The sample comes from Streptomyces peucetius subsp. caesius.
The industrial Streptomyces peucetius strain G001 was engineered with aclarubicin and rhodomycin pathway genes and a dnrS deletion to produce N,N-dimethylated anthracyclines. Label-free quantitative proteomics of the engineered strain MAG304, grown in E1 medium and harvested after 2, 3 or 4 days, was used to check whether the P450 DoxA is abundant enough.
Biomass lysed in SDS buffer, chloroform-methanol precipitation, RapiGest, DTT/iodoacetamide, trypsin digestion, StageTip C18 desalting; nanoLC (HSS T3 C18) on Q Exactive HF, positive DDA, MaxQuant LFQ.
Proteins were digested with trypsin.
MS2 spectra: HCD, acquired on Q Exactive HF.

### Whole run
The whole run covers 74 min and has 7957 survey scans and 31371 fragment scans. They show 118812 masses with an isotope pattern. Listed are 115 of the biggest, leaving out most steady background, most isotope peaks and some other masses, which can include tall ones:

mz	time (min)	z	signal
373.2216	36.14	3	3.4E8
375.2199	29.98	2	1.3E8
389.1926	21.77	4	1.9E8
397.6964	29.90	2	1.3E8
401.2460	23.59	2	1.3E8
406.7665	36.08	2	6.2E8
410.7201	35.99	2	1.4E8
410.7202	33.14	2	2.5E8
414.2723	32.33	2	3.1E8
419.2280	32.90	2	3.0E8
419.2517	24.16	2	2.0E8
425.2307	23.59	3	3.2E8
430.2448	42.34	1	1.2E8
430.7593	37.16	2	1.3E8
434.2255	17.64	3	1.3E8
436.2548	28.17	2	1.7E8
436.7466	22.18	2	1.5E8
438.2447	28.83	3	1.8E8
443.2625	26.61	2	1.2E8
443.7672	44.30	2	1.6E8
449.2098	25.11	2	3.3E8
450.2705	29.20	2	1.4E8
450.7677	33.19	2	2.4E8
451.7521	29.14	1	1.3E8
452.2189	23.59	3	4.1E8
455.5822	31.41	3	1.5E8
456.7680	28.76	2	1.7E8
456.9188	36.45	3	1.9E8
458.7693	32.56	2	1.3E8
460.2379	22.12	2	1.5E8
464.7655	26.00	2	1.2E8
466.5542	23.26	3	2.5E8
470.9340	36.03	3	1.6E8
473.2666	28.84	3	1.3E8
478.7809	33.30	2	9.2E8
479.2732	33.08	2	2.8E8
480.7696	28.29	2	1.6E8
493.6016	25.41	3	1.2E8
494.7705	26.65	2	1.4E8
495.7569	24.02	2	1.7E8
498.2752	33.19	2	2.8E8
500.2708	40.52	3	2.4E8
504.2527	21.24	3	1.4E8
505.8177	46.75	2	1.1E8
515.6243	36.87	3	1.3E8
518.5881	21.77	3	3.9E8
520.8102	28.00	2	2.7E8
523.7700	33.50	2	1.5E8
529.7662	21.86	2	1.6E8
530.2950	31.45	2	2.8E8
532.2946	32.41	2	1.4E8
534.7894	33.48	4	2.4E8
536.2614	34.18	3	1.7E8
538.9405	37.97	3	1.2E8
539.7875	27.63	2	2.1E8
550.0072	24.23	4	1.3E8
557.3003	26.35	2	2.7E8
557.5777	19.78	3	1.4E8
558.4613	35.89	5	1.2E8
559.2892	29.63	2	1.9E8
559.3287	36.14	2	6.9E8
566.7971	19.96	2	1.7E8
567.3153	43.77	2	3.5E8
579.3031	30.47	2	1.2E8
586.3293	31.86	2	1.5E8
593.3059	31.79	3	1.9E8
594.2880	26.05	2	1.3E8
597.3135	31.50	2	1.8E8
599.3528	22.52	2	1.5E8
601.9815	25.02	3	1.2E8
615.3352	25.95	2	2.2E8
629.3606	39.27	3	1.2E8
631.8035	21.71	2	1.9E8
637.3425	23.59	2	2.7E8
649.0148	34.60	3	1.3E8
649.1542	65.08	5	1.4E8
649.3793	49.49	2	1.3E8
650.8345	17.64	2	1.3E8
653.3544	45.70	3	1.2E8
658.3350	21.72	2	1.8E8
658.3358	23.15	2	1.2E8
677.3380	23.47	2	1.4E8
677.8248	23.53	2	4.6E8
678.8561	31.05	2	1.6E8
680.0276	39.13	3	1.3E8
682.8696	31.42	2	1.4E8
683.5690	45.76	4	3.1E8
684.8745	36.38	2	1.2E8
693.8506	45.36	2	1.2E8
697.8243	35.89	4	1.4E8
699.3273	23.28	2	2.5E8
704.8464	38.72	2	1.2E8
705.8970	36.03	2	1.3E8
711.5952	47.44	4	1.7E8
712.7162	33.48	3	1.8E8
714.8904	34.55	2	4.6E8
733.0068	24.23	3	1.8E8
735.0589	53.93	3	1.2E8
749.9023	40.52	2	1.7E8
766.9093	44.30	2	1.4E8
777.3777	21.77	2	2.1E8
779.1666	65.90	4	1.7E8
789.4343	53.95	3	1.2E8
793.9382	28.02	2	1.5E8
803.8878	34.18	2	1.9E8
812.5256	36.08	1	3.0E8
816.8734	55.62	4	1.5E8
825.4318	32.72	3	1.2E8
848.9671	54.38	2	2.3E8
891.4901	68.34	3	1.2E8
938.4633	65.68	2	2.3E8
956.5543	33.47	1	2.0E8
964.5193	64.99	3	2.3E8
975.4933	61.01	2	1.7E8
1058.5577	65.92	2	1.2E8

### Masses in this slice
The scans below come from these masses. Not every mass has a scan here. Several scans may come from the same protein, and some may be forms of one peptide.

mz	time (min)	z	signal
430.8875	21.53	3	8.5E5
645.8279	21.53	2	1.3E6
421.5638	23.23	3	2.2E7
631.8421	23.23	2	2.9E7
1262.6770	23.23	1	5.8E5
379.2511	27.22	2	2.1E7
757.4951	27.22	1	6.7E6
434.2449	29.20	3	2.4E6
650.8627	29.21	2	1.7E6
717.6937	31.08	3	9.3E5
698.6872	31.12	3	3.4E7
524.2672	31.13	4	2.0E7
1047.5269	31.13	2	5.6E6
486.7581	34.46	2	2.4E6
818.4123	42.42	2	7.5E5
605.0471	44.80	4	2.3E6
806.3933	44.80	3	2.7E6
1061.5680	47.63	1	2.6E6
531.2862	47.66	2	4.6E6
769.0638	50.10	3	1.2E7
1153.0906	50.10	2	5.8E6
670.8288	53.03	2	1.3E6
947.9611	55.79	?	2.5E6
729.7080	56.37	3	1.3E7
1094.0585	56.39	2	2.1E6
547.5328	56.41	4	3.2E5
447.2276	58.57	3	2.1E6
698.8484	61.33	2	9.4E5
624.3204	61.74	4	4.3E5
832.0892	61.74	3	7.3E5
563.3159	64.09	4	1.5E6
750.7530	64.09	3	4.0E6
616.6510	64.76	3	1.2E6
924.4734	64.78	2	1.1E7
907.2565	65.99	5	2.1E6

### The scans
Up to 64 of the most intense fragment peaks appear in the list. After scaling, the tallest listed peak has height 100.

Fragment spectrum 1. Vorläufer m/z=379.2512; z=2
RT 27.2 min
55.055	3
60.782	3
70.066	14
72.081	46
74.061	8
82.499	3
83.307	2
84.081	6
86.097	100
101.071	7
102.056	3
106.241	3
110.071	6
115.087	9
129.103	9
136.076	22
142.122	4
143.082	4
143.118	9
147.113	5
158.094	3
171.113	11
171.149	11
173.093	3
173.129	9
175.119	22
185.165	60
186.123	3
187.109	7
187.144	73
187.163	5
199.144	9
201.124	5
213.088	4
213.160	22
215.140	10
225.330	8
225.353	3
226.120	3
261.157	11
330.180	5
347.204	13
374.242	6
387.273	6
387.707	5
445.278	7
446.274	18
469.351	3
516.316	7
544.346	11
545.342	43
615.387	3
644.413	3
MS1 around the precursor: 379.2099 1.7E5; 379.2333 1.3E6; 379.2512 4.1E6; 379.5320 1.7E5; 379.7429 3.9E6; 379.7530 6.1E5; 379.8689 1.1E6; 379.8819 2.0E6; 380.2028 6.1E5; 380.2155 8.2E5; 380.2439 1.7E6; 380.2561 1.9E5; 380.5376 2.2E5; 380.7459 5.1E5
Fragment matches: 175.119 y_1 +R, 347.204 y_3 +TA, 446.274 y_4 +V, 545.342 y_5 +V, 644.413 y_6 +V, 213.160 b_2 +IV, 158.094 y_1-NH3, 330.180 y_3-NH3, 185.165 a_2, 171.149 int(VV-CO), 173.093 int(TA), 173.129 int(VT-CO), 199.144 int(VV), 201.124 int(VT), 72.081 imm(V), 74.061 imm(T), 86.097 imm(L/I)
Proposed sequence: IVVVTAR - 95%

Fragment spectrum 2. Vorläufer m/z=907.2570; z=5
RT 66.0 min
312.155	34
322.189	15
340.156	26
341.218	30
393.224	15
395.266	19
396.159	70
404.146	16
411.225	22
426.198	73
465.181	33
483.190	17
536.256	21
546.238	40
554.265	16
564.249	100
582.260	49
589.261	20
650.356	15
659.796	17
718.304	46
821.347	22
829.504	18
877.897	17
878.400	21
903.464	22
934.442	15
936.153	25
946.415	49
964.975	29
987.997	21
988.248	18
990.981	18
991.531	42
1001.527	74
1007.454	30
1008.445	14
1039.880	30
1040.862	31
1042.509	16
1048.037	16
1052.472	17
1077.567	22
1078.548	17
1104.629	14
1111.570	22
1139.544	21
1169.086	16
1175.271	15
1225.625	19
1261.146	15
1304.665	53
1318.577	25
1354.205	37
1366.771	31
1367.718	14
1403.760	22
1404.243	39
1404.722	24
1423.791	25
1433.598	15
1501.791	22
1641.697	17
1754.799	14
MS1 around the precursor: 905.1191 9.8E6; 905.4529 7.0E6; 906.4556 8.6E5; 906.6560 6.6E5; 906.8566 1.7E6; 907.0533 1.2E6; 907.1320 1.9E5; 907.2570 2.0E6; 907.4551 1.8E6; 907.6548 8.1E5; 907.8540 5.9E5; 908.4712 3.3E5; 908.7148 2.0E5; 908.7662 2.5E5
Fragment matches: 650.356 y_6, 1052.472 y_9 +QNC[Carbamidomethyl], 1318.577 y_11 +HE, 659.796 y_11^2, 1433.598 y_12 +D, 1641.697 y_14 +HA, 821.347 y_14^2, 1754.799 y_15 +L, 877.897 y_15^2, 934.442 y_16^2 +I, 990.981 y_17^2 +L, 1111.570 y_19^2 +KL, 1169.086 y_20^2 +D, 1225.625 y_21^2 +L, 1261.146 y_22^2 +A, 1304.665 y_23^2 +S, 1354.205 y_24^2 +V, 936.153 y_25^3 +V, 1501.791 y_27^2 +PV, 1001.527 y_27^3, 1039.880 y_28^3 +D, 1077.567 y_29^3 +L, 396.159 b_3 +M[Oxidation]TF, 483.190 b_4 +S, 582.260 b_5 +V, 878.400 b_8 +PAQ, 1007.454 b_9 +E, 465.181 b_4-H2O, 564.249 b_5-H2O, 554.265 a_5, 312.155 int(DPV), 322.189 int(LHA), 395.266 int(PVVV), 411.225 int(DPVV), 426.198 int(PAQE), 589.261 int(PAQEY), 718.304 int(PAQEYE)
Proposed sequence: M[Oxidation]TFSVPAQEYELDPVVVSALDKLLILHADHEQNC[Carbamidomethyl]STSTVR isolated at M+3 - 99%
Source protein: Citrate synthase (OGH68_12335, A0ABY6I8L1)

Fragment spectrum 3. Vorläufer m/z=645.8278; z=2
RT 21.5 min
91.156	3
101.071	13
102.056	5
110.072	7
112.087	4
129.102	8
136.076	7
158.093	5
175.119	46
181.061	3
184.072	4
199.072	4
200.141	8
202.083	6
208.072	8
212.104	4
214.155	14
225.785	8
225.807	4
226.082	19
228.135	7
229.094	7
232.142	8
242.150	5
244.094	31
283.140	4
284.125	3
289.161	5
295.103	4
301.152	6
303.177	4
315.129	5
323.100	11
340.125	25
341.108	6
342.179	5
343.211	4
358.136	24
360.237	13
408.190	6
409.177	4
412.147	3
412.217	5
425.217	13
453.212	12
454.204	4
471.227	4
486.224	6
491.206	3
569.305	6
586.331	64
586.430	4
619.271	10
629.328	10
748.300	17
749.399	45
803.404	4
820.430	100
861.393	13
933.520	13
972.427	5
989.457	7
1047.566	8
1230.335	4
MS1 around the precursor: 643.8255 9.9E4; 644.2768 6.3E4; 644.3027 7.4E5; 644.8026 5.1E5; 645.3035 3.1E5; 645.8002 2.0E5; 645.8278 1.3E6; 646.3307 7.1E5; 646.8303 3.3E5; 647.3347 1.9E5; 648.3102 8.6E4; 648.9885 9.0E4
Fragment matches: 175.119 y_1 +R, 360.237 y_3 +GK, 586.331 y_5 +PE, 749.399 y_6 +Y, 820.430 y_7 +A, 933.520 y_8 +I, 1047.566 y_9 +N, 244.094 b_2 +EN, 358.136 b_3 +N, 471.227 b_4 +I, 158.093 y_1-NH3, 343.211 y_3-NH3, 569.305 y_5-NH3, 803.404 y_7-NH3, 226.082 b_2-H2O, 340.125 b_3-H2O, 341.108 b_3-NH3, 453.212 b_4-H2O, 102.056 a_1, 200.141 int(NI-CO), 228.135 int(NI), 229.094 int(NN), 284.125 int(PEG), 342.179 int(NNI), 112.087 imm(R-NH3), 136.076 imm(Y)
Proposed sequence: ENNIAYPEGKR - 99%

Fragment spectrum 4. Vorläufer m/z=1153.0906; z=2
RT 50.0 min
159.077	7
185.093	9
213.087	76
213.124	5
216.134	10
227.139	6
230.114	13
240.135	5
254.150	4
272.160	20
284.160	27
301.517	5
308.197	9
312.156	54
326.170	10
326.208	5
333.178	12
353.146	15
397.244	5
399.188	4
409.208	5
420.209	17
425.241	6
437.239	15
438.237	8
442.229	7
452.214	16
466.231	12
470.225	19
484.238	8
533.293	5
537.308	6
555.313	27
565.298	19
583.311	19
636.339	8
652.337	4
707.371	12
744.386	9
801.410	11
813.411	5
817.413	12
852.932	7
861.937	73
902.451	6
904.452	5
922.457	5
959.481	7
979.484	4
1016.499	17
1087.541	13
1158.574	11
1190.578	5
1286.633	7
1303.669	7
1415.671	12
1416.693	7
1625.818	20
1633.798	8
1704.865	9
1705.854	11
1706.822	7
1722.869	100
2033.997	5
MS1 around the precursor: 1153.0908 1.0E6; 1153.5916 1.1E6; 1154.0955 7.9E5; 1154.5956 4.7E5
Fragment matches: 333.178 y_3 +KDA, 420.209 y_4 +S, 533.293 y_5 +L, 744.386 y_7 +PN, 801.410 y_8 +G, 902.451 y_9 +T, 959.481 y_10 +G, 1016.499 y_11 +G, 1087.541 y_12 +A, 1158.574 y_13 +A, 1286.633 y_14 +Q, 1415.671 y_15 +E, 1625.818 y_17 +PI, 813.411 y_17^2, 1722.869 y_18 +P, 861.937 y_18^2, 2033.997 y_21 +PDV, 159.077 b_2 +SA, 272.160 b_3 +L, 484.238 b_5 +PD, 583.311 b_6 +V, 1704.865 y_18-H2O, 1705.854 y_18-NH3, 852.932 y_18-H2O^2, 254.150 b_3-H2O, 466.231 b_5-H2O, 565.298 b_6-H2O, 555.313 a_6, 185.093 int(PD-CO), 213.087 int(PD), 216.134 int(SK), 308.197 int(PPI), 312.156 int(PDV), 326.170 int(LPD), 409.208 int(PDVP), 425.241 int(LPDV), 437.239 int(PPIE), 442.229 int(IEQA), 636.339 int(PPIEQA)
Proposed sequence: SALPDVPPIEQAAGGTGPNLSKDA - 99%

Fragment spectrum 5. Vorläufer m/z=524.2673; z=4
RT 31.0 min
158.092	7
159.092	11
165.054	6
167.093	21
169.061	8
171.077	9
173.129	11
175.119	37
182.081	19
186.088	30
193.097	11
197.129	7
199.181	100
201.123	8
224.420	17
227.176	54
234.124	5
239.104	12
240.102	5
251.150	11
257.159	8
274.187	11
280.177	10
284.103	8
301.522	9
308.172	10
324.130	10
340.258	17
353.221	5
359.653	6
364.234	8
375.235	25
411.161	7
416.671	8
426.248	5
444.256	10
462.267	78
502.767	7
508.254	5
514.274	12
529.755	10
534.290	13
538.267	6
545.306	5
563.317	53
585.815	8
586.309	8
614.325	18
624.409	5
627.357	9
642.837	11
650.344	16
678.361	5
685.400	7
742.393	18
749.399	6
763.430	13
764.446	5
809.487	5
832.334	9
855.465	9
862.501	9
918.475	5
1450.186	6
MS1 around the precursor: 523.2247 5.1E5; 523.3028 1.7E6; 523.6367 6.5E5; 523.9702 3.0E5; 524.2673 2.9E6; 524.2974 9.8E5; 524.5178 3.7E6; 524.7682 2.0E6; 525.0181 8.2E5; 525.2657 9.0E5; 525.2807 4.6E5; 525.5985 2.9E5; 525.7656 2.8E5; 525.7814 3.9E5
Fragment matches: 175.119 y_1 +R, 274.187 y_2 +V, 375.235 y_3 +T, 462.267 y_4 +S, 563.317 y_5 +T, 650.344 y_6 +S, 227.176 b_2 +LL, 340.258 b_3 +I, 585.815 b_10^2, 642.837 b_11^2 +N, 158.092 y_1-NH3, 257.159 y_2-NH3, 444.256 y_4-H2O, 545.306 y_5-H2O, 199.181 a_2, 173.129 int(TV-CO), 201.123 int(TV), 251.150 int(LH), 324.130 int(HAD), 364.234 int(ILH)
Proposed sequence: LLILHADHEQNC[Carbamidomethyl]STSTVR - 99%
Source protein: Citrate synthase (OGH68_12335, A0ABY6I8L1)

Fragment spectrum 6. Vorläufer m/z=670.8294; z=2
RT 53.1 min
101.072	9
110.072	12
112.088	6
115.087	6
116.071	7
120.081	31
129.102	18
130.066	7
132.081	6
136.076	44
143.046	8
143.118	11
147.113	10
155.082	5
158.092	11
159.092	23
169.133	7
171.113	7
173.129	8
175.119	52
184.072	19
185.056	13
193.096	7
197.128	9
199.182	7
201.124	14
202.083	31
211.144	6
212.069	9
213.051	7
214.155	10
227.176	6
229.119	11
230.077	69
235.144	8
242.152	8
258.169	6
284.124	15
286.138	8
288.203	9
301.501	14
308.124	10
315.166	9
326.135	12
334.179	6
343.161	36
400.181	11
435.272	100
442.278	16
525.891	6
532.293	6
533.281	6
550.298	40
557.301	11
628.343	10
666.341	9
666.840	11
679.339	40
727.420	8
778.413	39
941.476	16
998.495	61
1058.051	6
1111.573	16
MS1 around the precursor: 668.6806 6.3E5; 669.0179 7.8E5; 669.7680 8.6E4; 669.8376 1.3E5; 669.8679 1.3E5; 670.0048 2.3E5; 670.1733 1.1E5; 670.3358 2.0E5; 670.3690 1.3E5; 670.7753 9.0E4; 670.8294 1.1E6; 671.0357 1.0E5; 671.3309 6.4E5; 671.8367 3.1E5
Fragment matches: 175.119 y_1 +R, 288.203 y_2 +L, 435.272 y_3 +F, 550.298 y_4 +N[Deamidated], 679.339 y_5 +E, 778.413 y_6 +V, 941.476 y_7 +Y, 998.495 y_8 +G, 1111.573 y_9 +L, 230.077 b_2 +ND, 343.161 b_3 +L, 400.181 b_4 +G, 158.092 y_1-NH3, 212.069 b_2-H2O, 213.051 b_2-NH3, 326.135 b_3-NH3, 202.083 a_2, 315.166 a_3, 143.118 int(LG-CO), 171.113 int(LG), 201.124 int(DL-CO), 229.119 int(DL), 286.138 int(DLG), 112.088 imm(R-NH3), 120.081 imm(F), 136.076 imm(Y)
Proposed sequence: NDLGYVEN[Deamidated]FLR - 99%
Source protein: Citrate synthase (OGH68_12335, A0ABY6I8L1)

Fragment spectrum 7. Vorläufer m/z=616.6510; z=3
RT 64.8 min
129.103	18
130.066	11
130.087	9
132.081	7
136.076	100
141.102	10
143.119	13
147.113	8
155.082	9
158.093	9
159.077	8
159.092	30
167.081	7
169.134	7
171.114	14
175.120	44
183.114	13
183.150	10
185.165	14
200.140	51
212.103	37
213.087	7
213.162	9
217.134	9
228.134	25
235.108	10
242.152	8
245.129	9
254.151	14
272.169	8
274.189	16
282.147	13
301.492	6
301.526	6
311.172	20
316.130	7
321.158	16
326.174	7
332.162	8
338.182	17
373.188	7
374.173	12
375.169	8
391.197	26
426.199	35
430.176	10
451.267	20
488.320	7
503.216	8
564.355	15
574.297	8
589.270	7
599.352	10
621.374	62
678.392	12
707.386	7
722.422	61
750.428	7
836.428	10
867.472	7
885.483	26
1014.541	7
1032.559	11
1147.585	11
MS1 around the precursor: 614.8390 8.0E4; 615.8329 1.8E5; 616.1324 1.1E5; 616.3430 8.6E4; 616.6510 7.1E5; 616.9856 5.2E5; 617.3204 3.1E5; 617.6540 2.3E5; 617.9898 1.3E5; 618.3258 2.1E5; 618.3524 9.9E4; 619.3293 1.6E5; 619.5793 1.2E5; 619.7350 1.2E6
Fragment matches: 175.120 y_1 +R, 338.182 y_2 +Y, 451.267 y_3 +I, 564.355 y_4 +L, 621.374 y_5 +G, 722.422 y_6 +T, 885.483 y_7 +Y, 1032.559 y_8 +F, 1147.585 y_9 +D, 574.297 y_9^2, 228.134 b_2 +NL, 391.197 b_3 +Y, 158.093 y_1-NH3, 321.158 y_2-NH3, 867.472 y_7-H2O, 1014.541 y_8-H2O, 373.188 b_3-H2O, 374.173 b_3-NH3, 200.140 a_2, 143.119 int(GL-CO), 159.077 int(TG), 171.114 int(GL), 212.103 int(PN), 311.172 int(PNV), 375.169 int(YPN), 426.199 int(PNVD), 136.076 imm(Y)
Proposed sequence: NLYPNVDFYTGLIYR - 99%
Source protein: Citrate synthase (OGH68_12335, A0ABY6I8L1)

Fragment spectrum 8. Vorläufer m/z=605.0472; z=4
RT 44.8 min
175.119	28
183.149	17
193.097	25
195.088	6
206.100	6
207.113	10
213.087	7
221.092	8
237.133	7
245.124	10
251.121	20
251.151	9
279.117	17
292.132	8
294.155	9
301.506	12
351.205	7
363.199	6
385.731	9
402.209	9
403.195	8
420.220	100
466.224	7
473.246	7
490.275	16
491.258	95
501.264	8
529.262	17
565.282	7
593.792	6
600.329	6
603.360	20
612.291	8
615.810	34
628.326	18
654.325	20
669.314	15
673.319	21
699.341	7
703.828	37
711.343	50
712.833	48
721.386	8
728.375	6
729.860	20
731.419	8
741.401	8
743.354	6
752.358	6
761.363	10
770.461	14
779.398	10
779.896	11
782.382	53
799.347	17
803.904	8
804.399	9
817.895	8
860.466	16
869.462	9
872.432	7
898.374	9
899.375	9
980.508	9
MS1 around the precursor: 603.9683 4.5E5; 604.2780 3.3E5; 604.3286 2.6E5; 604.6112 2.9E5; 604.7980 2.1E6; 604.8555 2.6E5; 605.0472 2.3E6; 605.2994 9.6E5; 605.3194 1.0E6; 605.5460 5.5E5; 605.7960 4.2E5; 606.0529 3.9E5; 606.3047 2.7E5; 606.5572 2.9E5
Fragment matches: 175.119 y_1 +R, 363.199 y_3 +TS, 420.220 y_4 +G, 491.258 y_5 +A, 654.325 y_6 +Y, 711.343 y_7 +G, 782.382 y_8 +A, 279.117 b_2 +MF, 529.262 b_4 +LH, 628.326 b_5 +V, 741.401 b_6 +L, 869.462 b_7 +Q, 612.291 b_10^2 +GHC[Carbamidomethyl], 669.314 b_11^2 +N, 712.833 b_12^2 +S, 761.363 b_13^2 +P, 817.895 b_14^2 +I, 245.124 y_2-NH3, 402.209 y_4-H2O, 403.195 y_4-NH3, 473.246 y_5-H2O, 703.828 b_12-H2O^2, 752.358 b_13-H2O^2, 251.121 a_2, 501.264 a_4, 600.329 a_5, 193.097 int(GY-CO), 195.088 int(GH), 221.092 int(GY), 237.133 int(HV), 251.151 int(LH), 292.132 int(AGY)
Proposed sequence: MFLHVLQGHC[Carbamidomethyl]NSPIAGYAGTSR isolated at M+1 - 99%

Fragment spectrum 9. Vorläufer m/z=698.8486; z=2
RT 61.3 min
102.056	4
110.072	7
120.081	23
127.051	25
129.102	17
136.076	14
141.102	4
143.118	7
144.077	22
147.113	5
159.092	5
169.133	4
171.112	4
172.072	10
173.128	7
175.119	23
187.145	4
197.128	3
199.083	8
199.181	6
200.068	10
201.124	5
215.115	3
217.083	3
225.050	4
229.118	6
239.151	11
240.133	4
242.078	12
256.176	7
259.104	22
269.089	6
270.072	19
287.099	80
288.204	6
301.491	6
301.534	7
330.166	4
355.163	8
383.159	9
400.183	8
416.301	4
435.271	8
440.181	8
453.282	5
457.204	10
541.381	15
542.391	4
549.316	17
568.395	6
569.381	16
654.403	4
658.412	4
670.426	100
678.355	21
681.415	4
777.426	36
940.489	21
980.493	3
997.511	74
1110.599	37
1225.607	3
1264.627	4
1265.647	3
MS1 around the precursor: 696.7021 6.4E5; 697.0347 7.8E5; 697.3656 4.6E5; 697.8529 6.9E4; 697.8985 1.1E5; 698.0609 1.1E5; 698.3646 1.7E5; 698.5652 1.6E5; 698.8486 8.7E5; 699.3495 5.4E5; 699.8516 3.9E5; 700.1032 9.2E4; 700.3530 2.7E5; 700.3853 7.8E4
Compared with scan 6, the neutral mass is about 56.04 Da heavier. The peaks in common include that scan's y_1, y_2 and y_3. Moved by the same mass: that scan's y_7 to 997.511 (y_8 here).
Fragment matches: 175.119 y_1 +R, 288.204 y_2 +L, 435.271 y_3 +F, 549.316 y_4 +N, 678.355 y_5 +E, 777.426 y_6 +V, 940.489 y_7 +Y, 997.511 y_8 +G, 1110.599 y_9 +L, 172.072 b_1 +[Carbamidomethyl]-N, 287.099 b_2 +D, 400.183 b_3 +L, 457.204 b_4 +G, 980.493 y_8-NH3, 269.089 b_2-H2O, 270.072 b_2-NH3, 383.159 b_3-NH3, 440.181 b_4-NH3, 144.077 a_1, 259.104 a_2, 143.118 int(LG-CO), 171.112 int(LG), 201.124 int(DL-CO), 229.118 int(DL), 102.056 imm(E), 120.081 imm(F), 136.076 imm(Y)
Proposed sequence: [Carbamidomethyl]-NDLGYVENFLR - 70%; else ND[Carbamidomethyl]LGYVENFLR - 5%
Source protein: Citrate synthase (OGH68_12335, A0ABY6I8L1), if the peptide is right

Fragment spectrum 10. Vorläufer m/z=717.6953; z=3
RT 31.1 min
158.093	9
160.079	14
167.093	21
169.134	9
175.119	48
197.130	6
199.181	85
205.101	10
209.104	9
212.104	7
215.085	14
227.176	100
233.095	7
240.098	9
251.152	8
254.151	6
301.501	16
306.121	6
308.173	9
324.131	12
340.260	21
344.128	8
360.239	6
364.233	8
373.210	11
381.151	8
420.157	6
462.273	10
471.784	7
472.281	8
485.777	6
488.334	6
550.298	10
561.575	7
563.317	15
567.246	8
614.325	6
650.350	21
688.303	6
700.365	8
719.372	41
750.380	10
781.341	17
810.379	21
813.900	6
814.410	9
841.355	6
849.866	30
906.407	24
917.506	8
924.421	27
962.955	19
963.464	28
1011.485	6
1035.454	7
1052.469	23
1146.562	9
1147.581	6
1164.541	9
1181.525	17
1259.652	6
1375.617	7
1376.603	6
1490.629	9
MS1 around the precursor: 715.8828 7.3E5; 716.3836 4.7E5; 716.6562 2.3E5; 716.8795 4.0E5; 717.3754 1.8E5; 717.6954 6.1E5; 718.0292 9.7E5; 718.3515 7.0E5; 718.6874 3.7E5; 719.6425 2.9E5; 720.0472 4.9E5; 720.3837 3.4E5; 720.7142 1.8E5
Against scan 5, the neutral mass is about 57.02 Da heavier. The peaks in common include scan 5's b_2, b_3, y_1, y_4, y_5 and y_6. Shifted by that mass, divided by the ion's charge: scan 5's b_10^2 to 614.325.
Fragment matches: 175.119 y_1 +R, 462.273 y_4 +STV, 563.317 y_5 +T, 650.350 y_6 +S, 810.379 y_7 +C[Carbamidomethyl], 924.421 y_8 +N, 1052.469 y_9 +Q, 1181.525 y_10 +E, 1375.617 y_11 +H[Carbamidomethyl], 688.303 y_11^2, 1490.629 y_12 +D, 781.341 y_13^2 +A, 849.866 y_14^2 +H, 906.407 y_15^2 +L, 962.955 y_16^2 +I, 227.176 b_2 +LL, 340.260 b_3 +I, 485.777 b_8^2, 550.298 b_9^2 +E, 614.325 b_10^2 +Q, 158.093 y_1-NH3, 1035.454 y_9-NH3, 841.355 y_14-NH3^2, 199.181 a_2, 209.104 int(HA), 251.152 int(LH), 306.121 int(H[Carbamidomethyl]E-H2O), 324.131 int(H[Carbamidomethyl]E), 364.233 int(ILH), 381.151 int(ADH[Carbamidomethyl]), 963.464 y_16^2 13C
Proposed sequence: LLILHADH[Carbamidomethyl]EQNC[Carbamidomethyl]STSTVR - 90%
Source protein: Citrate synthase (OGH68_12335, A0ABY6I8L1)

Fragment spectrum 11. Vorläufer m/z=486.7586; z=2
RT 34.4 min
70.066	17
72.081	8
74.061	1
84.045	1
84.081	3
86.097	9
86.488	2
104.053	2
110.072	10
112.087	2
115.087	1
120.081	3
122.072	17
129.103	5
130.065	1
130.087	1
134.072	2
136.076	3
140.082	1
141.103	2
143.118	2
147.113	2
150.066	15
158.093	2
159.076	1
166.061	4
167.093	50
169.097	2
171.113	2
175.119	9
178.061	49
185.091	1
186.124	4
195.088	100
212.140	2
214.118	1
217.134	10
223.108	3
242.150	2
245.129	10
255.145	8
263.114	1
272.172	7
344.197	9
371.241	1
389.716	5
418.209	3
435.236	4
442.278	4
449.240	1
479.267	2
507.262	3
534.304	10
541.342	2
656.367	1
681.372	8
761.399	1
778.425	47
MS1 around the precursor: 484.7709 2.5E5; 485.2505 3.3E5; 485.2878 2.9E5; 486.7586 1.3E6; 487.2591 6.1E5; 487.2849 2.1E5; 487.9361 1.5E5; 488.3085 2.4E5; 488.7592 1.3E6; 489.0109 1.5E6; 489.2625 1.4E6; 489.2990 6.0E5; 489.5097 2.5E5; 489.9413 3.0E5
Fragment matches: 175.119 y_1 +R, 272.172 y_2 +P, 435.236 y_3 +Y, 534.304 y_4 +V, 681.372 y_5 +F, 778.425 y_6 +P, 389.716 y_6^2, 195.088 b_2 +GH, 158.093 y_1-NH3, 255.145 y_2-NH3, 418.209 y_3-NH3, 761.399 y_6-NH3, 167.093 a_2, 217.134 int(PF-CO), 245.129 int(PF), 344.197 int(PFV), 507.262 int(PFVY), 70.066 imm(P), 72.081 imm(V), 110.072 imm(H), 112.087 imm(R-NH3), 120.081 imm(F), 136.076 imm(Y)
Proposed sequence: GHPFVYPR - 99%
Source protein: Citrate synthase (OGH68_12335, A0ABY6I8L1)

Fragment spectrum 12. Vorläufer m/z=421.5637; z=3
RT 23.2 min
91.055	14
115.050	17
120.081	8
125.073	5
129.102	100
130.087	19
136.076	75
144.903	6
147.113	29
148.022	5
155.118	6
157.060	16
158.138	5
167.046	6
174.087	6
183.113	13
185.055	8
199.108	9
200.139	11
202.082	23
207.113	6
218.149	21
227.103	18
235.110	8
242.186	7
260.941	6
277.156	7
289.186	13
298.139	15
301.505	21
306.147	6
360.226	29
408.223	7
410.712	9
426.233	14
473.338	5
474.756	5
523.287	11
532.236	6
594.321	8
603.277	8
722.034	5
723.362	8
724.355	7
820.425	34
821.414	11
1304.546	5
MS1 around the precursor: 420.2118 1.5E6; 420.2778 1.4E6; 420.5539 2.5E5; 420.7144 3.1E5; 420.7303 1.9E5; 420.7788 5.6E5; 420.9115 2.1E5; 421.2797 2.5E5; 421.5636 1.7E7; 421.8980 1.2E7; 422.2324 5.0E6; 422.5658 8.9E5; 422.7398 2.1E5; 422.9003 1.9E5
Fragment matches: 147.113 y_1 +K, 218.149 y_2 +A, 289.186 y_3 +A, 360.226 y_4 +A, 523.287 y_5 +Y, 594.321 y_6 +A, 723.362 y_7 +E, 820.425 y_8 +P, 410.712 y_8^2, 474.756 y_9^2 +K, 202.082 b_2 +SN, 129.102 y_1-H2O, 130.087 y_1-NH3, 200.139 y_2-H2O, 185.055 b_2-NH3, 298.139 b_3-NH3, 426.233 b_4-NH3, 174.087 a_2, 199.108 int(PE-CO), 207.113 int(AY-CO), 227.103 int(PE), 235.110 int(AY), 242.186 int(LK), 306.147 int(AYA), 532.236 int(PEAYA), 603.277 int(PEAYAA), 136.076 imm(Y)
Proposed sequence: SNLKPEAYAAAK - 99%

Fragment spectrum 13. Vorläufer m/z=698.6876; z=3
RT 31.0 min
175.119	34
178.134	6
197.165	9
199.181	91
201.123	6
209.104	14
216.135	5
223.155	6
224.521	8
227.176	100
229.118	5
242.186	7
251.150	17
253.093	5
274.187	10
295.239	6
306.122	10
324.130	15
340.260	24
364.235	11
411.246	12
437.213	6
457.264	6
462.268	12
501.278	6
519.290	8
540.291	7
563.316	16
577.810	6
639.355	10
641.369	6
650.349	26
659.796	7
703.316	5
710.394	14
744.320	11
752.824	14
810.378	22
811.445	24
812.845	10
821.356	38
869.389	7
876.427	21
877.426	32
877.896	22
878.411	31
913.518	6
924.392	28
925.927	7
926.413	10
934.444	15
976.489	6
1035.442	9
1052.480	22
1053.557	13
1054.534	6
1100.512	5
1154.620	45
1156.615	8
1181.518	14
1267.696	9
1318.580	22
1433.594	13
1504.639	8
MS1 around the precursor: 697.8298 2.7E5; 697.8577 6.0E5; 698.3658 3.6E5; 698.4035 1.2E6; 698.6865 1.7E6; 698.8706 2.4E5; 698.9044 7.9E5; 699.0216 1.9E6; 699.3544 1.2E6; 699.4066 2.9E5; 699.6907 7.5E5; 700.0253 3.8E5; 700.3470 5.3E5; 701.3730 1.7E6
The same neutral mass as scan 5, in a different charge state and at about the same time. The peaks in common include that scan's b_2, b_3, y_1, y_2, y_4, y_5 and y_6.
Fragment matches: 175.119 y_1 +R, 274.187 y_2 +V, 462.268 y_4 +ST, 563.316 y_5 +T, 650.349 y_6 +S, 810.378 y_7 +C[Carbamidomethyl], 1052.480 y_9 +QN, 1181.518 y_10 +E, 1318.580 y_11 +H, 659.796 y_11^2, 1433.594 y_12 +D, 1504.639 y_13 +A, 752.824 y_13^2, 821.356 y_14^2 +H, 877.896 y_15^2 +L, 934.444 y_16^2 +I, 227.176 b_2 +LL, 340.260 b_3 +I, 913.518 b_8, 457.264 b_8^2, 1035.442 y_9-NH3, 744.320 y_13-NH3^2, 812.845 y_14-NH3^2, 869.389 y_15-NH3^2, 925.927 y_16-NH3^2, 199.181 a_2, 201.123 int(TV), 209.104 int(HA), 223.155 int(LH-CO), 251.150 int(LH), 253.093 int(DH), 324.130 int(HAD), 364.235 int(ILH), 437.213 int(LHAD)
Proposed sequence: LLILHADHEQNC[Carbamidomethyl]STSTVR - 99%
Source protein: Citrate synthase (OGH68_12335, A0ABY6I8L1)
Probably mixed in: KITELTAVEHVR (2+), giving 242.186 b_2, 411.246 y_3, 540.291 y_4, 639.355 y_5, 710.394 y_6, 811.445 y_7, 1154.620 y_10, 1267.696 y_11

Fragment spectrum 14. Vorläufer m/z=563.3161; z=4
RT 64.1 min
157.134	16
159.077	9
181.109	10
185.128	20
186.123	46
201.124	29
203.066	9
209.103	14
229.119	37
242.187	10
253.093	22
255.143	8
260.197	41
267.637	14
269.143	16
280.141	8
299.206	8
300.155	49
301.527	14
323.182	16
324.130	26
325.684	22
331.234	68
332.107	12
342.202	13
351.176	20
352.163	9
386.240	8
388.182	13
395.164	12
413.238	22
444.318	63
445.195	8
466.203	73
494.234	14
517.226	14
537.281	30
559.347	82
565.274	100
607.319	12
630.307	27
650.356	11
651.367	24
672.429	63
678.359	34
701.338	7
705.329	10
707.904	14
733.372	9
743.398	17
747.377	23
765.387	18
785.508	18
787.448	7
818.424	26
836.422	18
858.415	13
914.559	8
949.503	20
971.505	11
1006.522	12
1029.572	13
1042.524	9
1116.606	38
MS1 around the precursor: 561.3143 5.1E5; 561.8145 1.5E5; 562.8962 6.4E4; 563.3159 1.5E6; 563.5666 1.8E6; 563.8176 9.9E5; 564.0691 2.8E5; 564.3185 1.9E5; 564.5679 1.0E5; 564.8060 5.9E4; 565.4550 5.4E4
Fragment matches: 260.197 y_2 +LK, 331.234 y_3 +A, 444.318 y_4 +I, 559.347 y_5 +D, 672.429 y_6 +L, 785.508 y_7 +L, 914.559 y_8 +E, 1029.572 y_9 +D, 1116.606 y_10 +S, 651.367 y_12^2 +GK, 707.904 y_13^2 +L, 351.176 b_4, 466.203 b_5 +D, 565.274 b_6 +V, 678.359 b_7 +L, 765.387 b_8 +S, 836.422 b_9 +A, 949.503 b_10 +L, 1006.522 b_11 +G, 733.372 b_15^2, 242.187 y_2-H2O, 747.377 b_8-H2O, 818.424 b_9-H2O, 186.123 a_3, 323.182 a_4, 537.281 a_6, 650.356 a_7, 157.134 int(AL-CO), 159.077 int(SA), 181.109 int(AH-CO), 185.128 int(AL), 201.124 int(LS), 203.066 int(SD), 209.103 int(AH), 229.119 int(LD), 253.093 int(HD), 280.141 int(AAH), 299.206 int(LGK), 300.155 int(DIA), 324.130 int(AHD), 332.107 int(SDE), 342.202 int(LLD), 352.163 int(HDV), 386.240 int(LGKS), 388.182 int(GKSD), 395.164 int(AAHD), 413.238 int(LDIA), 445.195 int(SDEL)
Proposed sequence: AAAHDVLSALGKSDELLDIALK - 99%
Source protein: Citrate synthase (OGH68_12335, A0ABY6I8L1)

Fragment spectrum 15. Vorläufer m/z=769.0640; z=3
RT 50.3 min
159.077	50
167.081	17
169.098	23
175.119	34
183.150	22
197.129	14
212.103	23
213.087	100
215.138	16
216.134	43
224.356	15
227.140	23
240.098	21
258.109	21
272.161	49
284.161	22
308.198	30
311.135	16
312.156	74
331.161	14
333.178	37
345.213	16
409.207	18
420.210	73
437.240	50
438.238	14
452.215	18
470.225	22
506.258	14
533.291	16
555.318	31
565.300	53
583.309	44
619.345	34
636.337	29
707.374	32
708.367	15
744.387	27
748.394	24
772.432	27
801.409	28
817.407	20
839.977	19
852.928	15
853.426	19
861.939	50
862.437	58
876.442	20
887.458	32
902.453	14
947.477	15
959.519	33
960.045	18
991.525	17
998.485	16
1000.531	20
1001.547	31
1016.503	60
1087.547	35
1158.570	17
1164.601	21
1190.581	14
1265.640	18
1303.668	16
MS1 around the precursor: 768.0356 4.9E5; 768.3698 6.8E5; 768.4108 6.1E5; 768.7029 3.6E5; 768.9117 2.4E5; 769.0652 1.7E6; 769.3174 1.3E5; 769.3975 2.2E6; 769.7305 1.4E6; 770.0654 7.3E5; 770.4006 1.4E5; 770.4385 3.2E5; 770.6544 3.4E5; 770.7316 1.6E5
Same neutral mass as scan 4, at another charge and at about the same time. Shared peaks include that scan's y_5, y_7, y_8, y_9, y_11, y_12, y_13 and y_18^2.
Fragment matches: 333.178 y_3 +KDA, 420.210 y_4 +S, 533.291 y_5 +L, 744.387 y_7 +PN, 801.409 y_8 +G, 902.453 y_9 +T, 1016.503 y_11 +GG, 1087.547 y_12 +A, 1158.570 y_13 +A, 861.939 y_18^2, 159.077 b_2 +SA, 272.161 b_3 +L, 583.309 b_6 +PDV, 998.485 y_11-H2O, 852.928 y_18-H2O^2, 853.426 y_18-NH3^2, 565.300 b_6-H2O, 555.318 a_6, 308.198 int(PPI), 312.156 int(PDV), 331.161 int(SKD), 409.207 int(PDVP), 437.240 int(PPIE), 506.258 int(PDVPP), 619.345 int(PDVPPI), 636.337 int(PPIEQA), 862.437 y_18^2 13C
Proposed sequence: SALPDVPPIEQAAGGTGPNLSKDA - 99%

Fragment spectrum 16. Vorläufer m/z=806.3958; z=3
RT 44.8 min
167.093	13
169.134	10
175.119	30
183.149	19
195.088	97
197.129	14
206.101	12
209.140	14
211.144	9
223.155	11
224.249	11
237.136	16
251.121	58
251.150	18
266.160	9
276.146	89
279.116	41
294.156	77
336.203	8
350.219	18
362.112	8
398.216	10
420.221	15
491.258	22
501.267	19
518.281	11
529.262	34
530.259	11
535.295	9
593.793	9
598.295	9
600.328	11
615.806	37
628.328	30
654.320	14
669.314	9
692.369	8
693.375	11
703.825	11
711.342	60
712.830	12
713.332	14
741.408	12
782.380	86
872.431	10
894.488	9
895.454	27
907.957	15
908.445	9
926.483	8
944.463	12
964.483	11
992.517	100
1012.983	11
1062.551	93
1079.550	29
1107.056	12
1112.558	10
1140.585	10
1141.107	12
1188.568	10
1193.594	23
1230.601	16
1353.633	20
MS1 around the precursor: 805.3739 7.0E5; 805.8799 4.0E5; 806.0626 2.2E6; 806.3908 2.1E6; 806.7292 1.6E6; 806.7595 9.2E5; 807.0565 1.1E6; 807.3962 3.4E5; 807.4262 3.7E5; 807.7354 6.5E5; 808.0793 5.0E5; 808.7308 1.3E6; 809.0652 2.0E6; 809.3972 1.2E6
Fragment matches: 175.119 y_1 +R, 420.221 y_4 +GTS, 491.258 y_5 +A, 654.320 y_6 +Y, 711.342 y_7 +G, 782.380 y_8 +A, 895.454 y_9 +I, 992.517 y_10 +P, 1079.550 y_11 +S, 1193.594 y_12 +N, 1353.633 y_13 +C[Carbamidomethyl], 944.463 y_18^2, 1012.983 y_19^2 +H, 279.116 b_2 +MF, 529.262 b_4 +LH, 628.328 b_5 +V, 741.408 b_6 +L, 926.483 b_8 +QG, 669.314 b_11^2 +HC[Carbamidomethyl]N, 712.830 b_12^2 +S, 703.825 b_12-H2O^2, 251.121 a_2, 501.267 a_4, 600.328 a_5, 167.093 int(GH-CO), 183.149 int(PI-CO), 195.088 int(GH), 209.140 int(HV-CO), 211.144 int(PI), 223.155 int(LH-CO), 237.136 int(HV), 251.150 int(LH), 350.219 int(LHV), 362.112 int(C[Carbamidomethyl]NS), 398.216 int(FLH), 713.332 b_12^2 13C
Proposed sequence: MFLHVLQGHC[Carbamidomethyl]NSPIAGYAGTSR isolated at M+1 - 99%

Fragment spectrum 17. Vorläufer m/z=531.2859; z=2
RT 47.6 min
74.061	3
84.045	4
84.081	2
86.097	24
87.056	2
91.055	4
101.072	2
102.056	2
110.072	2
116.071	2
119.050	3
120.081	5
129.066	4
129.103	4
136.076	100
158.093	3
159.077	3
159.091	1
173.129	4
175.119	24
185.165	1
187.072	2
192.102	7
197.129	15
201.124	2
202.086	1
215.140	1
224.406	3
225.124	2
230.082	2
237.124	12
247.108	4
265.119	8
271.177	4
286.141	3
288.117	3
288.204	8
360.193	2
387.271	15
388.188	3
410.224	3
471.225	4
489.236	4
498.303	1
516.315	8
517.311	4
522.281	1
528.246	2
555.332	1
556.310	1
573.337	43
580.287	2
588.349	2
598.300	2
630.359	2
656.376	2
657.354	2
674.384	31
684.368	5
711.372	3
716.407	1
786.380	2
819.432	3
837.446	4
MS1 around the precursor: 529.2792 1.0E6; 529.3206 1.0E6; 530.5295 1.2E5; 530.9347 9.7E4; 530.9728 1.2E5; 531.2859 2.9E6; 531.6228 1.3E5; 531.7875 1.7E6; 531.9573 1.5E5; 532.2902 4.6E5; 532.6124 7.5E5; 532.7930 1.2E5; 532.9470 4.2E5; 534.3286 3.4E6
Fragment matches: 175.119 y_1 +R, 288.204 y_2 +L, 387.271 y_3 +V, 516.315 y_4 +E, 573.337 y_5 +G, 674.384 y_6 +T, 837.446 y_7 +Y, 225.124 b_2 +[Gln->pyro-Glu]-QI, 388.188 b_3 +Y, 489.236 b_4 +T, 158.093 y_1-NH3, 271.177 y_2-NH3, 498.303 y_4-H2O, 556.310 y_5-NH3, 656.376 y_6-H2O, 657.354 y_6-NH3, 819.432 y_7-H2O, 410.224 y_7-H2O^2, 471.225 b_4-H2O, 528.246 b_5-H2O, 84.045 a_1, 197.129 a_2, 360.193 a_3, 522.281 precursor-H2O^2, 159.077 int(TG), 187.072 int(GE), 237.124 int(YT-CO), 247.108 int(YT-H2O), 265.119 int(YT), 286.141 int(GEV), 288.117 int(TGE), 74.061 imm(T), 86.097 imm(L/I), 101.072 imm(Q), 102.056 imm(E), 136.076 imm(Y)
Proposed sequence: [Gln->pyro-Glu]-QIYTGEVLR - 99%
Source protein: Citrate synthase (OGH68_12335, A0ABY6I8L1)

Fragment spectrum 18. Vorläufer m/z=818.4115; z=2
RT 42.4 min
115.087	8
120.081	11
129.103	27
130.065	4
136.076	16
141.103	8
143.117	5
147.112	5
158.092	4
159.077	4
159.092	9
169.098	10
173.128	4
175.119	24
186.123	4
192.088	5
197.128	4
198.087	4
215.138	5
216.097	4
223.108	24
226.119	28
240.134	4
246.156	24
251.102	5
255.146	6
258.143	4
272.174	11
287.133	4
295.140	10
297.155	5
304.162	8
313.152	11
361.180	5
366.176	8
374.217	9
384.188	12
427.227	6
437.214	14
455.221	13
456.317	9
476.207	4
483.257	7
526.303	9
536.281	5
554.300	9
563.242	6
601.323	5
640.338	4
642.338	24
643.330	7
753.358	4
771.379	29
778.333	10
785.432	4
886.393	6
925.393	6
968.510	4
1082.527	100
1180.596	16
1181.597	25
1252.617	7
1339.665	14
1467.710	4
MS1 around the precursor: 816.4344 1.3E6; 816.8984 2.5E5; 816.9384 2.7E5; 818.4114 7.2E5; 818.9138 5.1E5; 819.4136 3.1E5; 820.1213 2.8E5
Fragment matches: 175.119 y_1 +R, 272.174 y_2 +P, 642.338 y_5 +PWS, 771.379 y_6 +E, 886.393 y_7 +D, 1082.527 y_9 +PV, 1181.597 y_10 +V, 1252.617 y_11 +A, 1339.665 y_12 +S, 1467.710 y_13 +Q, 169.098 b_2 +AP, 297.155 b_3 +Q, 384.188 b_4 +S, 455.221 b_5 +A, 554.300 b_6 +V, 158.092 y_1-NH3, 255.146 y_2-NH3, 753.358 y_6-H2O, 366.176 b_4-H2O, 437.214 b_5-H2O, 536.281 b_6-H2O, 141.103 a_2, 427.227 a_5, 526.303 a_6, 159.077 int(SA), 197.128 int(VP), 198.087 int(QS-H2O), 216.097 int(QS), 226.119 int(PQ), 240.134 int(SAV-H2O), 258.143 int(SAV), 287.133 int(QSA), 295.140 int(PQS-H2O), 313.152 int(PQS), 483.257 int(PQSAV), 159.092 imm(W)
Proposed sequence: APQSAVPVDEPWSPR - 99%

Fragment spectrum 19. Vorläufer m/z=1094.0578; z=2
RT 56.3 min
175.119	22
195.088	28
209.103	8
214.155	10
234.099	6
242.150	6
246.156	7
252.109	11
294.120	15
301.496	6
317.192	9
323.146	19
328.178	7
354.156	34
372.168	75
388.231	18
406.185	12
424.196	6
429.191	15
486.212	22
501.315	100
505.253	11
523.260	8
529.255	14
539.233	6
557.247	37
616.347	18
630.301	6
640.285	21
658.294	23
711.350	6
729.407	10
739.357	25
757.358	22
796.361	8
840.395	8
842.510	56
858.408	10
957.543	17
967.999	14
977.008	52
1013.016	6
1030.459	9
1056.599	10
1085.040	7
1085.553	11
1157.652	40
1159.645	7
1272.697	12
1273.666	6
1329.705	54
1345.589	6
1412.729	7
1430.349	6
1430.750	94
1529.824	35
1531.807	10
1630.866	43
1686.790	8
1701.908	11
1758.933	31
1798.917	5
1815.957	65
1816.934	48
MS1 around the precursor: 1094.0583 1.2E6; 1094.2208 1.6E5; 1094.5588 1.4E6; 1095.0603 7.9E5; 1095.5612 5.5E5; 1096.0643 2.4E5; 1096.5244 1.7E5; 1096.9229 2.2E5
Fragment matches: 175.119 y_1 +R, 246.156 y_2 +A, 317.192 y_3 +A, 388.231 y_4 +A, 501.315 y_5 +L, 616.347 y_6 +D, 842.510 y_8 +LL, 957.543 y_9 +D, 1056.599 y_10 +V, 1157.652 y_11 +T, 1272.697 y_12 +D, 1329.705 y_13 +G, 1430.750 y_14 +T, 1529.824 y_15 +V, 1630.866 y_16 +T, 1701.908 y_17 +A, 1758.933 y_18 +G, 1815.957 y_19 +G, 977.008 y_20^2 +H, 372.168 b_3 +YAH, 429.191 b_4 +G, 486.212 b_5 +G, 557.247 b_6 +A, 658.294 b_7 +T, 757.358 b_8 +V, 858.408 b_9 +T, 1030.459 b_11 +GD, 1345.589 b_14 +TVD, 1686.790 b_17 +LLD, 1412.729 y_14-H2O, 1798.917 y_19-NH3, 967.999 y_20-H2O^2, 354.156 b_3-H2O, 539.233 b_6-H2O, 640.285 b_7-H2O, 739.357 b_8-H2O, 840.395 b_9-H2O, 529.255 a_6, 630.301 a_7, 1085.040 precursor-H2O^2, 1085.553 precursor-NH3^2, 195.088 int(HG), 209.103 int(AH), 252.109 int(HGG), 323.146 int(AHGG)
Proposed sequence: YAHGGATVTGDTVDLLDLAAAR - 99%

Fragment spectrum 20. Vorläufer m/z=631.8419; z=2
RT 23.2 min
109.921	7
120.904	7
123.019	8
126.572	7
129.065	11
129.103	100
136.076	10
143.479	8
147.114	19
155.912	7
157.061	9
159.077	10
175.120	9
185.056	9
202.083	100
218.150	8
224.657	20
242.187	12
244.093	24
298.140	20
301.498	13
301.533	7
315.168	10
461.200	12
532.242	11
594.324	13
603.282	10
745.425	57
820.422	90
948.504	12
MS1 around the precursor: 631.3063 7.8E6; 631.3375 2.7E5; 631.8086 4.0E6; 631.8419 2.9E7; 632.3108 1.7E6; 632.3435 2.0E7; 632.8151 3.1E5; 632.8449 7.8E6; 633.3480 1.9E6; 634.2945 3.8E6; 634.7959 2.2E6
The same neutral mass as scan 12, at another charge and at about the same time. Recurring here: that scan's b_2, y_1, y_2, y_6 and y_8.
Fragment matches: 147.114 y_1 +K, 218.150 y_2 +A, 594.324 y_6, 820.422 y_8 +PE, 948.504 y_9 +K, 202.083 b_2 +SN, 315.168 b_3 +L, 129.103 y_1-H2O, 185.056 b_2-NH3, 298.140 b_3-NH3, 242.187 int(LK), 532.242 int(PEAYA), 603.282 int(PEAYAA), 136.076 imm(Y)
Proposed sequence: SNLKPEAYAAAK - 99%

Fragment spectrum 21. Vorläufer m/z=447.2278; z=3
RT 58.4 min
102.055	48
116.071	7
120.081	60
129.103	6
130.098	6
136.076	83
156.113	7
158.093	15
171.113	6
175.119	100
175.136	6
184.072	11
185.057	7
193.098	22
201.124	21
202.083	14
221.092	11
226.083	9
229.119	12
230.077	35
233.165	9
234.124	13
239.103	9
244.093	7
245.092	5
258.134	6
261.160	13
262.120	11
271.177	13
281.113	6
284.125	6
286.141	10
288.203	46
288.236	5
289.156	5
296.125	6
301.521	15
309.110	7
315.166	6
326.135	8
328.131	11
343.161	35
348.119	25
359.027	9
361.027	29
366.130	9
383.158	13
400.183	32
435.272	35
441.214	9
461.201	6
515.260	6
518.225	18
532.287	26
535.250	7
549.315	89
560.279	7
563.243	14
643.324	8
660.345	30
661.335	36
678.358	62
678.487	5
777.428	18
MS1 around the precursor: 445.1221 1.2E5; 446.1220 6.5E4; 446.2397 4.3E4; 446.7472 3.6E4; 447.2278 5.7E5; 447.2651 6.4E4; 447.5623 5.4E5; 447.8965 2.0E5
Against scan 6, the neutral mass is about 0.98 Da lighter. The peaks in common include that scan's b_2, b_3, b_4, y_1, y_2 and y_3. Moved by the same mass: scan 6's y_4 to 549.315, y_5 to 678.358, y_6 to 777.428.
Fragment matches: 175.119 y_1 +R, 288.203 y_2 +L, 435.272 y_3 +F, 549.315 y_4 +N, 678.358 y_5 +E, 777.428 y_6 +V, 230.077 b_2 +ND, 343.161 b_3 +L, 400.183 b_4 +G, 563.243 b_5 +Y, 158.093 y_1-NH3, 271.177 y_2-NH3, 532.287 y_4-NH3, 660.345 y_5-H2O, 661.335 y_5-NH3, 326.135 b_3-NH3, 383.158 b_4-NH3, 202.083 a_2, 315.166 a_3, 535.250 a_5, 171.113 int(LG), 193.098 int(GY-CO), 201.124 int(DL-CO), 221.092 int(GY), 226.083 int(EN-H2O), 229.119 int(DL), 233.165 int(FL-CO), 234.124 int(NF-CO), 244.093 int(EN), 261.160 int(FL), 262.120 int(NF), 286.141 int(DLG), 102.055 imm(E), 120.081 imm(F), 136.076 imm(Y)
Proposed sequence: NDLGYVENFLR - 99%
Source protein: Citrate synthase (OGH68_12335, A0ABY6I8L1)

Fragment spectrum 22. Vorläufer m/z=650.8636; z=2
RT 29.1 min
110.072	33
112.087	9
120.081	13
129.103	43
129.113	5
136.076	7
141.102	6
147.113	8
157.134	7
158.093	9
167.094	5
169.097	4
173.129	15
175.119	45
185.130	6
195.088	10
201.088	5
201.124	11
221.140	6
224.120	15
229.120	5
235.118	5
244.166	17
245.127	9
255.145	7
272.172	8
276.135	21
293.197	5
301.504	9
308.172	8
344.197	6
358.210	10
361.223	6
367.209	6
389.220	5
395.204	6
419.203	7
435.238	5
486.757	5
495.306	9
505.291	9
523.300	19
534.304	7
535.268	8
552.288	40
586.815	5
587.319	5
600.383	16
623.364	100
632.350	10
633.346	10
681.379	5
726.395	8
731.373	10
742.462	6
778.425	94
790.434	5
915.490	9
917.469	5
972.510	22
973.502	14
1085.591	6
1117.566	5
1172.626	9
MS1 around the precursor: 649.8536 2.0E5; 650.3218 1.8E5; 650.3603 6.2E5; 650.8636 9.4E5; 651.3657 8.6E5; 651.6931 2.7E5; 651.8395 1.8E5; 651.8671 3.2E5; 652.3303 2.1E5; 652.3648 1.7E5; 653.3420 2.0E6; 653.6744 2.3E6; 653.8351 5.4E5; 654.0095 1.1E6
Compared with scan 11, the neutral mass is about 328.21 Da heavier. Shared peaks include scan 11's y_1, y_2, y_3, y_4, y_5 and y_6. Moved by the same mass: scan 11's b_2 to 523.300 (b_5 here).
Fragment matches: 175.119 y_1 +R, 272.172 y_2 +P, 435.238 y_3 +Y, 534.304 y_4 +V, 681.379 y_5 +F, 778.425 y_6 +P, 915.490 y_7 +H, 972.510 y_8 +G, 486.757 y_8^2, 1085.591 y_9 +I, 1172.626 y_10 +S, 586.815 y_10^2, 523.300 b_5, 158.093 y_1-NH3, 255.145 y_2-NH3, 505.291 b_5-H2O, 495.306 a_5, 308.172 int(IGH), 344.197 int(PFV), 395.204 int(SIGH), 110.072 imm(H), 112.087 imm(R-NH3), 120.081 imm(F), 129.113 imm(R), 136.076 imm(Y), 587.319 y_10^2 13C
Proposed sequence: KSIGHPFVYPR - 99%
Source protein: Citrate synthase (OGH68_12335, A0ABY6I8L1)

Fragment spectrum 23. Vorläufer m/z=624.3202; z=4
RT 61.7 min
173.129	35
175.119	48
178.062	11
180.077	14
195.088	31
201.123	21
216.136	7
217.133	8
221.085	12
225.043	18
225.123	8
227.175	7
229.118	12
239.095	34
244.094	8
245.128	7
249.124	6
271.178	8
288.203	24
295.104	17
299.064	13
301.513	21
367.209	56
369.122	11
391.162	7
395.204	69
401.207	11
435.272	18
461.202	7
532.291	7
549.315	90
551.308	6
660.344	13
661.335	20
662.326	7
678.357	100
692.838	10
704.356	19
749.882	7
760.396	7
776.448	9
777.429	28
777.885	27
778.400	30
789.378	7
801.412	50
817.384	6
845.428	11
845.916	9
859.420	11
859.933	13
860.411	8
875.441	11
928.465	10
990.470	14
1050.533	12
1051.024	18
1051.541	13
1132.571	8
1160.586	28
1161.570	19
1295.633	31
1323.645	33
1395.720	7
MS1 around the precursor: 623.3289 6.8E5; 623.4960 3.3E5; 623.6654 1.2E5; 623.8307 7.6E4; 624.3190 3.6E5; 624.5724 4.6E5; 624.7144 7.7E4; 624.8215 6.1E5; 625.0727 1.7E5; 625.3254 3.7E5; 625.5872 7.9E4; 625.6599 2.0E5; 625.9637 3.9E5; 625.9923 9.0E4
Compared with scan 6, the neutral mass is about 1153.61 Da heavier. Shared peaks include scan 6's y_1, y_2 and y_3.
Fragment matches: 175.119 y_1 +R, 288.203 y_2 +L, 435.272 y_3 +F, 549.315 y_4 +N, 678.357 y_5 +E, 777.429 y_6 +V, 928.465 y_15^2, 1050.533 y_17^2 +PF, 201.123 b_2 +SI, 395.204 b_4 +GH, 692.838 b_12^2, 777.885 b_14^2 +LG, 859.420 b_15^2 +Y, 271.178 y_2-NH3, 532.291 y_4-NH3, 660.344 y_5-H2O, 661.335 y_5-NH3, 760.396 y_6-NH3, 173.129 a_2, 367.209 a_4, 195.088 int(GH), 217.133 int(PF-CO), 229.118 int(DL), 244.094 int(EN), 245.128 int(PF), 391.162 int(ENF)
Proposed sequence: SIGHPFVYPRN[Deamidated]DLGYVENFLR - 90%
Source protein: Citrate synthase (OGH68_12335, A0ABY6I8L1)

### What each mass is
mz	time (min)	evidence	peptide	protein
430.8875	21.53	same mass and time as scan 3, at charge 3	ENNIAYPEGKR	-
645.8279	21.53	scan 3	ENNIAYPEGKR	-
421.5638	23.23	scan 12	SNLKPEAYAAAK	-
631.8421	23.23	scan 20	SNLKPEAYAAAK	-
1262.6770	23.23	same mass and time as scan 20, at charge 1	SNLKPEAYAAAK	-
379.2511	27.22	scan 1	IVVVTAR	-
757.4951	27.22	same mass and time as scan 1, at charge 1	IVVVTAR	-
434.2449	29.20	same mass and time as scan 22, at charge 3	KSIGHPFVYPR	Citrate synthase (A0ABY6I8L1)
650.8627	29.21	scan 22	KSIGHPFVYPR	Citrate synthase (A0ABY6I8L1)
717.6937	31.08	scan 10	LLILHADH[Carbamidomethyl]EQNC[Carbamidomethyl]STSTVR	Citrate synthase (A0ABY6I8L1)
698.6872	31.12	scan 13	LLILHADHEQNC[Carbamidomethyl]STSTVR	Citrate synthase (A0ABY6I8L1)
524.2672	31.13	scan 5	LLILHADHEQNC[Carbamidomethyl]STSTVR	Citrate synthase (A0ABY6I8L1)
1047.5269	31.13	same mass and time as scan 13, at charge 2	LLILHADHEQNC[Carbamidomethyl]STSTVR	Citrate synthase (A0ABY6I8L1)
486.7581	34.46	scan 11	GHPFVYPR	Citrate synthase (A0ABY6I8L1)
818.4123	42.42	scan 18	APQSAVPVDEPWSPR	-
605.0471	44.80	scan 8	MFLHVLQGHC[Carbamidomethyl]NSPIAGYAGTSR isolated at M+1	-
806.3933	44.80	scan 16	MFLHVLQGHC[Carbamidomethyl]NSPIAGYAGTSR isolated at M+1	-
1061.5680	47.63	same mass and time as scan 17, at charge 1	[Gln->pyro-Glu]-QIYTGEVLR	Citrate synthase (A0ABY6I8L1)
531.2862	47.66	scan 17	[Gln->pyro-Glu]-QIYTGEVLR	Citrate synthase (A0ABY6I8L1)
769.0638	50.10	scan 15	SALPDVPPIEQAAGGTGPNLSKDA	-
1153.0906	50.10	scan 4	SALPDVPPIEQAAGGTGPNLSKDA	-
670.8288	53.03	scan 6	NDLGYVEN[Deamidated]FLR	Citrate synthase (A0ABY6I8L1)
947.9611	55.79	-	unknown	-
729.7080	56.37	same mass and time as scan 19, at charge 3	YAHGGATVTGDTVDLLDLAAAR	-
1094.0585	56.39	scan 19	YAHGGATVTGDTVDLLDLAAAR	-
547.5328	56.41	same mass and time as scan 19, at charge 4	YAHGGATVTGDTVDLLDLAAAR	-
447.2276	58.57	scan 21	NDLGYVENFLR	Citrate synthase (A0ABY6I8L1)
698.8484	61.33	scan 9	[Carbamidomethyl]-NDLGYVENFLR (uncertain)	Citrate synthase (A0ABY6I8L1), if the peptide is right
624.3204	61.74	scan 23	SIGHPFVYPRN[Deamidated]DLGYVENFLR	Citrate synthase (A0ABY6I8L1)
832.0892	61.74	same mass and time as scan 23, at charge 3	SIGHPFVYPRN[Deamidated]DLGYVENFLR	Citrate synthase (A0ABY6I8L1)
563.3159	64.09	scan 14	AAAHDVLSALGKSDELLDIALK	Citrate synthase (A0ABY6I8L1)
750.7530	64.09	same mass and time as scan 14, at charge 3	AAAHDVLSALGKSDELLDIALK	Citrate synthase (A0ABY6I8L1)
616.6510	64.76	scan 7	NLYPNVDFYTGLIYR	Citrate synthase (A0ABY6I8L1)
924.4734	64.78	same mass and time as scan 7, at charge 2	NLYPNVDFYTGLIYR	Citrate synthase (A0ABY6I8L1)
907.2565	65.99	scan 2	M[Oxidation]TFSVPAQEYELDPVVVSALDKLLILHADHEQNC[Carbamidomethyl]STSTVR isolated at M+3	Citrate synthase (A0ABY6I8L1)

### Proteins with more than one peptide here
- Scans 2, 5, 6, 7, 10, 11, 13, 14, 17, 21, 22 and 23: 9 peptides of Citrate synthase (OGH68_12335, A0ABY6I8L1). These scans cover residues 179-240, 322-343, 358-372 and 413-421 of its 429 residues. Scan 9 may belong here too.